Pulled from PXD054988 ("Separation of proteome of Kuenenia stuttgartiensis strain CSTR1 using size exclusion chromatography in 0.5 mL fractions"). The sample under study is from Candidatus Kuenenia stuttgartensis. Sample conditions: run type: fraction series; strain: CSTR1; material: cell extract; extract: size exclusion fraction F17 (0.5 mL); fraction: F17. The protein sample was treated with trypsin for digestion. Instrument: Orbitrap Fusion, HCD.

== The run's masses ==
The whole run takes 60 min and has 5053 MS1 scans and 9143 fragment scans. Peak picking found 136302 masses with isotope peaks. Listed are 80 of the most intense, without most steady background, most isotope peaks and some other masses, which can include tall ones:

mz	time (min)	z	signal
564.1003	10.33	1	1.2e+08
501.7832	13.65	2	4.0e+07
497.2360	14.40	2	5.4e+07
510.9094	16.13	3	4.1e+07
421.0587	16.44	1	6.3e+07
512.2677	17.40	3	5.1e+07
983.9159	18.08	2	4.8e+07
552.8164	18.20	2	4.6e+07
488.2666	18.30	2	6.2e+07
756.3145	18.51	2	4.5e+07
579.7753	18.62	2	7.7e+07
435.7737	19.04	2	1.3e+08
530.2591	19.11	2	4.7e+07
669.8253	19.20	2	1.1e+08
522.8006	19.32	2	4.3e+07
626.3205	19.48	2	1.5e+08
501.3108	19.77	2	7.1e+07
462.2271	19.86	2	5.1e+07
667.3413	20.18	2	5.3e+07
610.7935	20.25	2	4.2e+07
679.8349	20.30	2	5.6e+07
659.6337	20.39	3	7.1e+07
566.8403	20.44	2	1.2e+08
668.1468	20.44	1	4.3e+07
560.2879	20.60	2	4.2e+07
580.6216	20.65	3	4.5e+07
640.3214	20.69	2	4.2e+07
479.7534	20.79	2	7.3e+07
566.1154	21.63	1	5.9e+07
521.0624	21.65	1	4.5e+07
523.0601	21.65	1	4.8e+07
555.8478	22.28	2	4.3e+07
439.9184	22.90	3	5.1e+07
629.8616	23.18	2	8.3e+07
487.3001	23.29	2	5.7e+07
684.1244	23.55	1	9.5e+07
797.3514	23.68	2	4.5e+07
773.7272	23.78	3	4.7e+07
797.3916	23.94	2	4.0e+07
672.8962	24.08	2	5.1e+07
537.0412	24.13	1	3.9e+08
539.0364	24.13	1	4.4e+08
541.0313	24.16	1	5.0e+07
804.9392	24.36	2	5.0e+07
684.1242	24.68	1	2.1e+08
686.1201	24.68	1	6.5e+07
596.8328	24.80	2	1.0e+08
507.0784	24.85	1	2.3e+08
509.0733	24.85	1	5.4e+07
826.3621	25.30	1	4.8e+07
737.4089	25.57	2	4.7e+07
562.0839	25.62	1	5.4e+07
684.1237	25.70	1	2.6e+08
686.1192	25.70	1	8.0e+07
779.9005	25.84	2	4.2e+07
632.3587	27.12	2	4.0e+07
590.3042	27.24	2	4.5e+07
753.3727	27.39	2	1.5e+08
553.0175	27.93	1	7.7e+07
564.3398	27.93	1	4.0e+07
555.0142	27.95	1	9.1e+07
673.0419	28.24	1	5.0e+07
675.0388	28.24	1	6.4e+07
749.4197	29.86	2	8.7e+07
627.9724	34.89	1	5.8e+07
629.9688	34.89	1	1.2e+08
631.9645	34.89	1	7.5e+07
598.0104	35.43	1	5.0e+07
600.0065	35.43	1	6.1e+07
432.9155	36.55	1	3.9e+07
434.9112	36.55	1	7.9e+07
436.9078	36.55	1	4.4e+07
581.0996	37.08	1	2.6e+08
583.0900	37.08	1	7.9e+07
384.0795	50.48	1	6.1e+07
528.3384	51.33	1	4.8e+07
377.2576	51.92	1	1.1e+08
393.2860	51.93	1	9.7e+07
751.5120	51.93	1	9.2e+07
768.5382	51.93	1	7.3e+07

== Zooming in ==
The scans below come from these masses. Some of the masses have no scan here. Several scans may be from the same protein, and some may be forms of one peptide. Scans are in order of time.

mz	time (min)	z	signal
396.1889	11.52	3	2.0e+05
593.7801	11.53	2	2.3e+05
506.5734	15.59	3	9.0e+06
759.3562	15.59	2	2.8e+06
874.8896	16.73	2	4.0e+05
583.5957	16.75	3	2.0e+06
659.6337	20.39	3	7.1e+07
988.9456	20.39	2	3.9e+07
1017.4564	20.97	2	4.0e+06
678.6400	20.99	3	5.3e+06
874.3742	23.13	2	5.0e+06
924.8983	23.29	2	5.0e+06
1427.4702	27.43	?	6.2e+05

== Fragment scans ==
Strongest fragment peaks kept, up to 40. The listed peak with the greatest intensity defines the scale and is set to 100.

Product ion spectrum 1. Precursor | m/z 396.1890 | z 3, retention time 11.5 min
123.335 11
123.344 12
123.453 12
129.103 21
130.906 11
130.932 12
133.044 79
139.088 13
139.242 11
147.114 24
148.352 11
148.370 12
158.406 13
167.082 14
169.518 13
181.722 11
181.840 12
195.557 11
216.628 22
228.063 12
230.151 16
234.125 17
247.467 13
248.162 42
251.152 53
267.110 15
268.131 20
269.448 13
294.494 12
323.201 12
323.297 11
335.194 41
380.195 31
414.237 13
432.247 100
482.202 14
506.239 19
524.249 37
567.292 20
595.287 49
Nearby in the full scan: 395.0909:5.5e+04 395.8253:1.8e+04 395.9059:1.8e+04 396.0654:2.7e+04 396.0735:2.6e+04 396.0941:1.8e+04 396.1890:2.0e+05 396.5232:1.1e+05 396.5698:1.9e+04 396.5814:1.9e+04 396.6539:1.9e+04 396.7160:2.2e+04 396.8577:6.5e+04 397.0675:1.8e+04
Interpretation: LHESGAC[Carbamidomethyl]PSTK
ID confidence: confident, 99%
Protein: Serine hydroxymethyltransferase (glyA, A0A2C9CE24, Kuenenia stuttgartiensis)
Peaks accounted for:
123.335 11 unassigned
123.344 12 unassigned
123.453 12 unassigned
129.103 21 y1-18
130.906 11 unassigned
130.932 12 unassigned
133.044 79 immonium C(cam)
139.088 13 unassigned
139.242 11 unassigned
147.114 24 y1
148.352 11 unassigned
148.370 12 unassigned
158.406 13 unassigned
167.082 14 unassigned
169.518 13 unassigned
181.722 11 unassigned
181.840 12 unassigned
195.557 11 unassigned
216.628 22 y4^2
228.063 12 unassigned
230.151 16 y2-18
234.125 17 unassigned
247.467 13 unassigned
248.162 42 y2
251.152 53 b2
267.110 15 int HE
268.131 20 unassigned
269.448 13 unassigned
294.494 12 unassigned
323.201 12 unassigned
323.297 11 unassigned
335.194 41 y3
380.195 31 b3
414.237 13 y4-18
432.247 100 y4
482.202 14 unassigned
506.239 19 b5-18
524.249 37 b5
567.292 20 a6
595.287 49 b6

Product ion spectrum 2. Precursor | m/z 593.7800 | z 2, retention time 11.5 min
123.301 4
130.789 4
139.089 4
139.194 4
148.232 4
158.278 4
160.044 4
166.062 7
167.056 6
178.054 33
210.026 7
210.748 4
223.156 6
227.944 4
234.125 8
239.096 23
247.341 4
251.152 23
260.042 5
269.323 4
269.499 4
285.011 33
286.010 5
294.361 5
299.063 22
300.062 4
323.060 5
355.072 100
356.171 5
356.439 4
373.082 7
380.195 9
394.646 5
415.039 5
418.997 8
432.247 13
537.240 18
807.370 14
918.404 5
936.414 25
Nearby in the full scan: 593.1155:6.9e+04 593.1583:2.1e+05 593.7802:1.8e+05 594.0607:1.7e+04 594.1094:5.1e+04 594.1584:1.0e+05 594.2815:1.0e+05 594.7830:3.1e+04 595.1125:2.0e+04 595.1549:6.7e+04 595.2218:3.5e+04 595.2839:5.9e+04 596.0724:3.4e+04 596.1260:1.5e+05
The same neutral mass as scan 1, in a different charge state and at about the same time. The peaks in common include scan 1's b2, b3 and y4.
Interpretation: LHESGAC[Carbamidomethyl]PSTK
ID confidence: fairly confident, 90%
Protein: Serine hydroxymethyltransferase (glyA, A0A2C9CE24, Kuenenia stuttgartiensis)
Peaks accounted for:
123.301 4 unassigned
130.789 4 unassigned
139.089 4 unassigned
139.194 4 unassigned
148.232 4 unassigned
158.278 4 unassigned
160.044 4 unassigned
166.062 7 unassigned
167.056 6 unassigned
178.054 33 unassigned
210.026 7 unassigned
210.748 4 unassigned
223.156 6 a2
227.944 4 unassigned
234.125 8 unassigned
239.096 23 unassigned
247.341 4 unassigned
251.152 23 b2
260.042 5 unassigned
269.323 4 unassigned
269.499 4 unassigned
285.011 33 unassigned
286.010 5 unassigned
294.361 5 unassigned
299.063 22 unassigned
300.062 4 unassigned
323.060 5 unassigned
355.072 100 unassigned
356.171 5 unassigned
356.439 4 unassigned
373.082 7 unassigned
380.195 9 b3
394.646 5 unassigned
415.039 5 unassigned
418.997 8 unassigned
432.247 13 y4
537.240 18 y10^2
807.370 14 y8
918.404 5 y9-18
936.414 25 y9

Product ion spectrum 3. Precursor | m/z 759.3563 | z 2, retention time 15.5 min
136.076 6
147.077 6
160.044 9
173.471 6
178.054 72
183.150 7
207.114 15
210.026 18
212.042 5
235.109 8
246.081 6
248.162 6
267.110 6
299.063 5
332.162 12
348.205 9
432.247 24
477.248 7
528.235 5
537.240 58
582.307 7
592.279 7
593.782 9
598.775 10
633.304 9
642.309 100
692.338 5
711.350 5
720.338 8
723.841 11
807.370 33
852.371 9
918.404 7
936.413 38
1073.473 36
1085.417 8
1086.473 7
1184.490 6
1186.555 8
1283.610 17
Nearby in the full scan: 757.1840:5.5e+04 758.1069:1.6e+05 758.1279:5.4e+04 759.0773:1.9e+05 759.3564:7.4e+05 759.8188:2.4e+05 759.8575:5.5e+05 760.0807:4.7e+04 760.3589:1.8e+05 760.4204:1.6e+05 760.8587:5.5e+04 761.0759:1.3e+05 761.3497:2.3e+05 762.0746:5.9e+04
Relative to scan 2, this peptide measures about 331.15 Da heavier. The peaks in common include scan 2's y4, y8, y9 and y10^2. Shifted by that mass: scan 2's b2 to 582.307 (b5 here), b3 to 711.350 (b6 here).
Interpretation: AYPLHESGAC[Carbamidomethyl]PSTK
ID confidence: confident, 99%
Protein: Serine hydroxymethyltransferase (glyA, A0A2C9CE24, Kuenenia stuttgartiensis)
Peaks accounted for:
136.076 6 immonium Y
147.077 6 unassigned
160.044 9 unassigned
173.471 6 unassigned
178.054 72 unassigned
183.150 7 unassigned
207.114 15 a2
210.026 18 unassigned
212.042 5 unassigned
235.109 8 b2
246.081 6 unassigned
248.162 6 y2
267.110 6 int HE
299.063 5 unassigned
332.162 12 b3
348.205 9 int PLH
432.247 24 y4
477.248 7 int PLHE
528.235 5 y10-18^2
537.240 58 y10^2
582.307 7 b5
592.279 7 y5
593.782 9 y11^2
598.775 10 unassigned
633.304 9 y12-18^2
642.309 100 y12^2
692.338 5 unassigned
711.350 5 b6
720.338 8 y7
723.841 11 y13^2
807.370 33 y8
852.371 9 unassigned
918.404 7 y9-18
936.413 38 y9
1073.473 36 y10
1085.417 8 unassigned
1086.473 7 b10
1184.490 6 unassigned
1186.555 8 y11
1283.610 17 y12

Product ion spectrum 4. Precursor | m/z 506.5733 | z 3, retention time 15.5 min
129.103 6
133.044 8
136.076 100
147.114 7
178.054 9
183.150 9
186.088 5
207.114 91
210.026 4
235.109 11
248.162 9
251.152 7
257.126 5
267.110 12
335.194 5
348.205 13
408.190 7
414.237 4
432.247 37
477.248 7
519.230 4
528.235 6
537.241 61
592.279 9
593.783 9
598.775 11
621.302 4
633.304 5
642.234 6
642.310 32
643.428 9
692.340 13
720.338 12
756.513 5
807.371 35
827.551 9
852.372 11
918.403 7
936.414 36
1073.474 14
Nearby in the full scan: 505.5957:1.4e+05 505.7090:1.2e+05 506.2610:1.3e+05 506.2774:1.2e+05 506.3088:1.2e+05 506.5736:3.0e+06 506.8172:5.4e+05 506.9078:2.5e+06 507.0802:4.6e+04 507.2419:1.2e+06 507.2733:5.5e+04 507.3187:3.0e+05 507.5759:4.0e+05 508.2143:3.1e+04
Same neutral mass as scan 3, in a different charge state and at about the same time. The peaks in common include scan 3's y5, y7, y8, y9, y10, y10^2, y11^2 and y12^2.
Interpretation: AYPLHESGAC[Carbamidomethyl]PSTK
ID confidence: confident, 99%
Protein: Serine hydroxymethyltransferase (glyA, A0A2C9CE24, Kuenenia stuttgartiensis)
Peaks accounted for:
129.103 6 y1-18
133.044 8 immonium C(cam)
136.076 100 immonium Y
147.114 7 y1
178.054 9 unassigned
183.150 9 unassigned
186.088 5 unassigned
207.114 91 a2
210.026 4 unassigned
235.109 11 b2
248.162 9 y2
251.152 7 int LH
257.126 5 unassigned
267.110 12 int HE
335.194 5 y3
348.205 13 int PLH
408.190 7 unassigned
414.237 4 y4-18
432.247 37 y4
477.248 7 int PLHE
519.230 4 unassigned
528.235 6 y10-18^2
537.241 61 y10^2
592.279 9 y5
593.783 9 y11^2
598.775 11 unassigned
621.302 4 int PLHESG
633.304 5 y12-18^2
642.234 6 unassigned
642.310 32 y12^2
643.428 9 unassigned
692.340 13 unassigned
720.338 12 y7
756.513 5 unassigned
807.371 35 y8
827.551 9 unassigned
852.372 11 unassigned
918.403 7 y9-18
936.414 36 y9
1073.474 14 y10

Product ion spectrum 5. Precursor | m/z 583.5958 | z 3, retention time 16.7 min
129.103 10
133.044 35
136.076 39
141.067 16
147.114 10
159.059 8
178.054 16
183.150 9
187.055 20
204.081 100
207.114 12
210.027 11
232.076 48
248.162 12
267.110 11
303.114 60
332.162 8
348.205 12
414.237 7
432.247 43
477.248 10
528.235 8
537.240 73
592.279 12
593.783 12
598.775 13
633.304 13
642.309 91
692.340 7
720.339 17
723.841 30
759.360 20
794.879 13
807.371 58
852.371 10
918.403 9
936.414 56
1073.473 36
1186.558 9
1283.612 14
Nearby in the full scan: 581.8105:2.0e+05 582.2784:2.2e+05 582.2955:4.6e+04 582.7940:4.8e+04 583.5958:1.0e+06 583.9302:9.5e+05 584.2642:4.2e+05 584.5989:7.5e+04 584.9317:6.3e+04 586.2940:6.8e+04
Relative to scan 4, the neutral mass is about 231.07 Da heavier. Shared peaks include that scan's y5, y7, y8, y9, y10, y10^2, y11^2 and y12^2.
Interpretation: C[Carbamidomethyl]AAYPLHESGAC[Carbamidomethyl]PSTK
ID confidence: confident, 99%
Protein: Serine hydroxymethyltransferase (glyA, A0A2C9CE24, Kuenenia stuttgartiensis)
Peaks accounted for:
129.103 10 y1-18
133.044 35 a1
136.076 39 immonium Y
141.067 16 unassigned
147.114 10 y1
159.059 8 unassigned
178.054 16 unassigned
183.150 9 unassigned
187.055 20 unassigned
204.081 100 a2
207.114 12 unassigned
210.027 11 unassigned
232.076 48 b2
248.162 12 y2
267.110 11 int HE
303.114 60 b3
332.162 8 y6^2
348.205 12 int PLH
414.237 7 y4-18
432.247 43 y4
477.248 10 int PLHE
528.235 8 y10-18^2
537.240 73 y10^2
592.279 12 y5
593.783 12 y11^2
598.775 13 unassigned
633.304 13 y12-18^2
642.309 91 y12^2
692.340 7 unassigned
720.339 17 y7
723.841 30 y13^2
759.360 20 y14^2
794.879 13 y15^2
807.371 58 y8
852.371 10 unassigned
918.403 9 y9-18
936.414 56 y9
1073.473 36 y10
1186.558 9 y11
1283.612 14 y12

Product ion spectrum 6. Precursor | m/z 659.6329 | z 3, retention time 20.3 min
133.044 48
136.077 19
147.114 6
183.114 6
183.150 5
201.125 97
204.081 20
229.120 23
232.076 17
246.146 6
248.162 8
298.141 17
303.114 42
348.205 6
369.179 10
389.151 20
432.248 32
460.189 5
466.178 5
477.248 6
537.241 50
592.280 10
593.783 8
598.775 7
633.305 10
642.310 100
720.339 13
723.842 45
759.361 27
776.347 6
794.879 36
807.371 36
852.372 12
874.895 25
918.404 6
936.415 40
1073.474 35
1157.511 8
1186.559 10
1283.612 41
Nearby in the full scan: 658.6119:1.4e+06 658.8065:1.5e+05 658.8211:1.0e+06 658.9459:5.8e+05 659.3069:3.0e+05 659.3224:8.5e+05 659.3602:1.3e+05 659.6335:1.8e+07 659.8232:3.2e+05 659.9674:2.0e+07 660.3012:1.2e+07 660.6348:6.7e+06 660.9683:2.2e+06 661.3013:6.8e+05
Against scan 5, this peptide measures about 228.11 Da heavier. The peaks in common include scan 5's y10^2, y11, y11^2, y12, y12^2, y13^2, y14^2 and y15^2. Moved by the same mass: that scan's b2 to 460.189 (b4 here).
Interpretation: DLC[Carbamidomethyl]AAYPLHESGAC[Carbamidomethyl]PSTK
ID confidence: confident, 99%
Protein: Serine hydroxymethyltransferase (glyA, A0A2C9CE24, Kuenenia stuttgartiensis)
Peaks accounted for:
133.044 48 immonium C(cam)
136.077 19 immonium Y
147.114 6 y1
183.114 6 unassigned
183.150 5 unassigned
201.125 97 a2
204.081 20 int C[Carbamidomethyl]A-28
229.120 23 b2
232.076 17 int C[Carbamidomethyl]A
246.146 6 unassigned
248.162 8 y2
298.141 17 unassigned
303.114 42 int C[Carbamidomethyl]AA
348.205 6 int PLH
369.179 10 unassigned
389.151 20 b3
432.248 32 y4
460.189 5 b4
466.178 5 int C[Carbamidomethyl]AAY
477.248 6 int PLHE
537.241 50 y10^2
592.280 10 y5
593.783 8 y11^2
598.775 7 unassigned
633.305 10 y12-18^2
642.310 100 y12^2
720.339 13 y7
723.842 45 y13^2
759.361 27 y14^2
776.347 6 unassigned
794.879 36 y15^2
807.371 36 y8
852.372 12 unassigned
874.895 25 y16^2
918.404 6 y9-18
936.415 40 y9
1073.474 35 y10
1157.511 8 unassigned
1186.559 10 y11
1283.612 41 y12

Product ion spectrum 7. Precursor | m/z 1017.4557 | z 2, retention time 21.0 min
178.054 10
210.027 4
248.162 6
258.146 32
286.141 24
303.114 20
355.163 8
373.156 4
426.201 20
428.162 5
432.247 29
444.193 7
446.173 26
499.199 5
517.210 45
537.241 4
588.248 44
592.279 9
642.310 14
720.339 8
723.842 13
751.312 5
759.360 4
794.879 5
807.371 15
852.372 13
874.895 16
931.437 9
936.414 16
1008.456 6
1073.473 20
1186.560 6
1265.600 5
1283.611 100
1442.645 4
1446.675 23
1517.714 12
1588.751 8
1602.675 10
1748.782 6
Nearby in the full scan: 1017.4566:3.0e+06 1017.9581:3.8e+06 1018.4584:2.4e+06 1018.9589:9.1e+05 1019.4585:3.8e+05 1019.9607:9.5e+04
Relative to scan 6, this peptide measures about 57.02 Da heavier. The peaks in common include scan 6's y10^2, y11, y12, y12^2, y13^2, y14^2, y15^2 and y16^2. Moved by the same mass: that scan's b2 to 286.141, b3 to 446.173, b4 to 517.210.
Interpretation: [Carbamidomethyl]-DLC[Carbamidomethyl]AAYPLHESGAC[Carbamidomethyl]PSTK
ID confidence: fairly confident, 85%
Protein: Serine hydroxymethyltransferase (glyA, A0A2C9CE24, Kuenenia stuttgartiensis)
Peaks accounted for:
178.054 10 unassigned
210.027 4 unassigned
248.162 6 y2
258.146 32 a2
286.141 24 b2
303.114 20 int C[Carbamidomethyl]AA
355.163 8 unassigned
373.156 4 unassigned
426.201 20 unassigned
428.162 5 b3-18
432.247 29 y4
444.193 7 unassigned
446.173 26 b3
499.199 5 b4-18
517.210 45 b4
537.241 4 y10^2
588.248 44 b5
592.279 9 y5
642.310 14 y12^2
720.339 8 y7
723.842 13 y13^2
751.312 5 b6
759.360 4 y14^2
794.879 5 y15^2
807.371 15 y8
852.372 13 unassigned
874.895 16 y16^2
931.437 9 y17^2
936.414 16 y9
1008.456 6 precursor-18^2
1073.473 20 y10
1186.560 6 y11
1265.600 5 y12-18
1283.611 100 y12
1442.645 4 b13
1446.675 23 y13
1517.714 12 y14
1588.751 8 y15
1602.675 10 b14
1748.782 6 y16

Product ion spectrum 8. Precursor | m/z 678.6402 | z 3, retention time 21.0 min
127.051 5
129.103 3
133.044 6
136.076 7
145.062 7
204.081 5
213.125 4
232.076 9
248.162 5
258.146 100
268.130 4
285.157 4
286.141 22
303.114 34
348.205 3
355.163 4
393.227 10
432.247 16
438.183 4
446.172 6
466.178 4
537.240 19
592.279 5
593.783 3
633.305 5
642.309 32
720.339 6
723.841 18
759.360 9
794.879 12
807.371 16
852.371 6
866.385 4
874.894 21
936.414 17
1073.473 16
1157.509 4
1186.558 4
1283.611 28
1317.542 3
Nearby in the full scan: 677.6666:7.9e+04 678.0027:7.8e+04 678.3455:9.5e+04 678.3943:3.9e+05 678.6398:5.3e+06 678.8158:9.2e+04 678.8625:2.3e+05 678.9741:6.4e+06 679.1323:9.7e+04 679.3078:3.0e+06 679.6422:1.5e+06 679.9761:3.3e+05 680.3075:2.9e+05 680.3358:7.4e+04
The same neutral mass as scan 7, at another charge and at about the same time. Recurring here: scan 7's y10^2, y11, y12, y12^2, y13^2, y14^2, y15^2 and y16^2.
Interpretation: [Carbamidomethyl]-DLC[Carbamidomethyl]AAYPLHESGAC[Carbamidomethyl]PSTK
ID confidence: tentative, 60%
Alternatives: D[Carbamidomethyl]LC[Carbamidomethyl]AAYPLHESGAC[Carbamidomethyl]PSTK (doubtful, 10%)
Protein: Serine hydroxymethyltransferase (glyA, A0A2C9CE24, Kuenenia stuttgartiensis), if the peptide is right
Peaks accounted for (top candidate):
127.051 5 unassigned
129.103 3 y1-18
133.044 6 immonium C(cam)
136.076 7 immonium Y
145.062 7 a1
204.081 5 int C[Carbamidomethyl]A-28
213.125 4 unassigned
232.076 9 int C[Carbamidomethyl]A
248.162 5 y2
258.146 100 a2
268.130 4 b2-18
285.157 4 unassigned
286.141 22 b2
303.114 34 int C[Carbamidomethyl]AA
348.205 3 int PLH
355.163 4 unassigned
393.227 10 unassigned
432.247 16 y4
438.183 4 unassigned
446.172 6 b3
466.178 4 int C[Carbamidomethyl]AAY
537.240 19 y10^2
592.279 5 y5
593.783 3 y11^2
633.305 5 y12-18^2
642.309 32 y12^2
720.339 6 y7
723.841 18 y13^2
759.360 9 y14^2
794.879 12 y15^2
807.371 16 y8
852.371 6 unassigned
866.385 4 y16-17^2
874.894 21 y16^2
936.414 17 y9
1073.473 16 y10
1157.509 4 unassigned
1186.558 4 y11
1283.611 28 y12
1317.542 3 unassigned

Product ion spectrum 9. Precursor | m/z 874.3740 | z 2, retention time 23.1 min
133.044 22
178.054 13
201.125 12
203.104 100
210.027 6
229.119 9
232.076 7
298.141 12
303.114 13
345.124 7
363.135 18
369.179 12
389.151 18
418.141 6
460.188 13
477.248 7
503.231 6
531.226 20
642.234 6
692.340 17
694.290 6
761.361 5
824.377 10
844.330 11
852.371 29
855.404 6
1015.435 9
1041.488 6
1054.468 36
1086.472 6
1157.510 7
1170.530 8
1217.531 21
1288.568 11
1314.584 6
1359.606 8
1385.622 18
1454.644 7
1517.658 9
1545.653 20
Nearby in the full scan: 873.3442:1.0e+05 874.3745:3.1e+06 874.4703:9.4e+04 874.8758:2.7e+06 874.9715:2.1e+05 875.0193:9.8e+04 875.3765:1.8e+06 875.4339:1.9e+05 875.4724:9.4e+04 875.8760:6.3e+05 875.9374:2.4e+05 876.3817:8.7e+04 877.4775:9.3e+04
Against scan 6, the neutral mass is about 229.14 Da lighter. Shared peaks include scan 6's b2, b3 and b4. Shifted by that mass: scan 6's y4 to 203.104 (y2 here), y5 to 363.135 (y3 here), y10 to 844.330 (y8 here), y12 to 1054.468 (y10 here).
Interpretation: DLC[Carbamidomethyl]AAYPLHESGAC[Carbamidomethyl]PS
ID confidence: confident, 99%
Protein: Serine hydroxymethyltransferase (glyA, A0A2C9CE24, Kuenenia stuttgartiensis)
Peaks accounted for:
133.044 22 immonium C(cam)
178.054 13 unassigned
201.125 12 a2
203.104 100 y2
210.027 6 unassigned
229.119 9 b2
232.076 7 int C[Carbamidomethyl]A
298.141 12 unassigned
303.114 13 int C[Carbamidomethyl]AA
345.124 7 y3-18
363.135 18 y3
369.179 12 unassigned
389.151 18 b3
418.141 6 unassigned
460.188 13 b4
477.248 7 int PLHE
503.231 6 a5
531.226 20 b5
642.234 6 unassigned
692.340 17 unassigned
694.290 6 b6
761.361 5 unassigned
824.377 10 unassigned
844.330 11 y8
852.371 29 unassigned
855.404 6 unassigned
1015.435 9 unassigned
1041.488 6 b9
1054.468 36 y10
1086.472 6 unassigned
1157.510 7 unassigned
1170.530 8 b10
1217.531 21 y11
1288.568 11 y12
1314.584 6 b12
1359.606 8 y13
1385.622 18 b13
1454.644 7 unassigned
1517.658 9 a14
1545.653 20 b14

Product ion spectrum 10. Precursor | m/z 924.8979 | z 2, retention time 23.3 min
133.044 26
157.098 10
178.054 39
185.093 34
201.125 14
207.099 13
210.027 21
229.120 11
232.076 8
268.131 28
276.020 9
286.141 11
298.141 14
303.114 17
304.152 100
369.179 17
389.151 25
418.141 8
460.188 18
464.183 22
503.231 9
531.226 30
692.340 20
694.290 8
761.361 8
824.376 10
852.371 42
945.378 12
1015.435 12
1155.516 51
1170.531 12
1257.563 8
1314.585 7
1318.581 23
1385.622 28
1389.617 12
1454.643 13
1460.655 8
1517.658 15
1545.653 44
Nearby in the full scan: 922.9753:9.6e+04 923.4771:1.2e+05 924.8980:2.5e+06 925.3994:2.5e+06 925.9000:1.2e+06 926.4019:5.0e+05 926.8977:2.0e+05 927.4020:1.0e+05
Against scan 9, the neutral mass is about 101.05 Da heavier. Shared peaks include scan 9's b3, b4, b5, b6, b10, b12, b13 and b14. Moved by the same mass: that scan's y2 to 304.152 (y3 here), y3 to 464.183 (y4 here), y8 to 945.378 (y9 here), y10 to 1155.516 (y11 here), y11 to 1318.581 (y12 here).
Interpretation: DLC[Carbamidomethyl]AAYPLHESGAC[Carbamidomethyl]PST
ID confidence: confident, 99%
Protein: Serine hydroxymethyltransferase (glyA, A0A2C9CE24, Kuenenia stuttgartiensis)
Peaks accounted for:
133.044 26 immonium C(cam)
157.098 10 int PS-28
178.054 39 unassigned
185.093 34 int PS
201.125 14 a2
207.099 13 y2
210.027 21 unassigned
229.120 11 b2
232.076 8 int C[Carbamidomethyl]A
268.131 28 unassigned
276.020 9 unassigned
286.141 11 y3-18
298.141 14 unassigned
303.114 17 int C[Carbamidomethyl]AA
304.152 100 y3
369.179 17 unassigned
389.151 25 b3
418.141 8 unassigned
460.188 18 b4
464.183 22 y4
503.231 9 a5
531.226 30 b5
692.340 20 unassigned
694.290 8 b6
761.361 8 unassigned
824.376 10 unassigned
852.371 42 unassigned
945.378 12 y9
1015.435 12 unassigned
1155.516 51 y11
1170.531 12 b10
1257.563 8 b11
1314.585 7 b12
1318.581 23 y12
1385.622 28 b13
1389.617 12 y13
1454.643 13 unassigned
1460.655 8 y14
1517.658 15 a14
1545.653 44 b14

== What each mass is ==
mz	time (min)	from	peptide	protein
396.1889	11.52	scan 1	LHESGAC[Carbamidomethyl]PSTK	glyA
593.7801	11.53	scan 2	LHESGAC[Carbamidomethyl]PSTK	glyA
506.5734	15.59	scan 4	AYPLHESGAC[Carbamidomethyl]PSTK	glyA
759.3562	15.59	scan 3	AYPLHESGAC[Carbamidomethyl]PSTK	glyA
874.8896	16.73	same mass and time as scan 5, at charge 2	C[Carbamidomethyl]AAYPLHESGAC[Carbamidomethyl]PSTK	glyA
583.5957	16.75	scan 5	C[Carbamidomethyl]AAYPLHESGAC[Carbamidomethyl]PSTK	glyA
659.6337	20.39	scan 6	DLC[Carbamidomethyl]AAYPLHESGAC[Carbamidomethyl]PSTK	glyA
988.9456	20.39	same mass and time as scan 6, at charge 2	DLC[Carbamidomethyl]AAYPLHESGAC[Carbamidomethyl]PSTK	glyA
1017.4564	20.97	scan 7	[Carbamidomethyl]-DLC[Carbamidomethyl]AAYPLHESGAC[Carbamidomethyl]PSTK	glyA
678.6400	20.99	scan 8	[Carbamidomethyl]-DLC[Carbamidomethyl]AAYPLHESGAC[Carbamidomethyl]PSTK (uncertain)	glyA, if the peptide is right
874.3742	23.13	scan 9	DLC[Carbamidomethyl]AAYPLHESGAC[Carbamidomethyl]PS	glyA
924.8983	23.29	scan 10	DLC[Carbamidomethyl]AAYPLHESGAC[Carbamidomethyl]PST	glyA
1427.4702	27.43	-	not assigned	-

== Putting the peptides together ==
- Scans 1, 2, 3, 4, 5, 6, 7, 9 and 10: 6 peptides of Serine hydroxymethyltransferase (glyA, A0A2C9CE24, Kuenenia stuttgartiensis). These scans cover residues 402-419 of its 419 residues. Scan 8 may belong here too.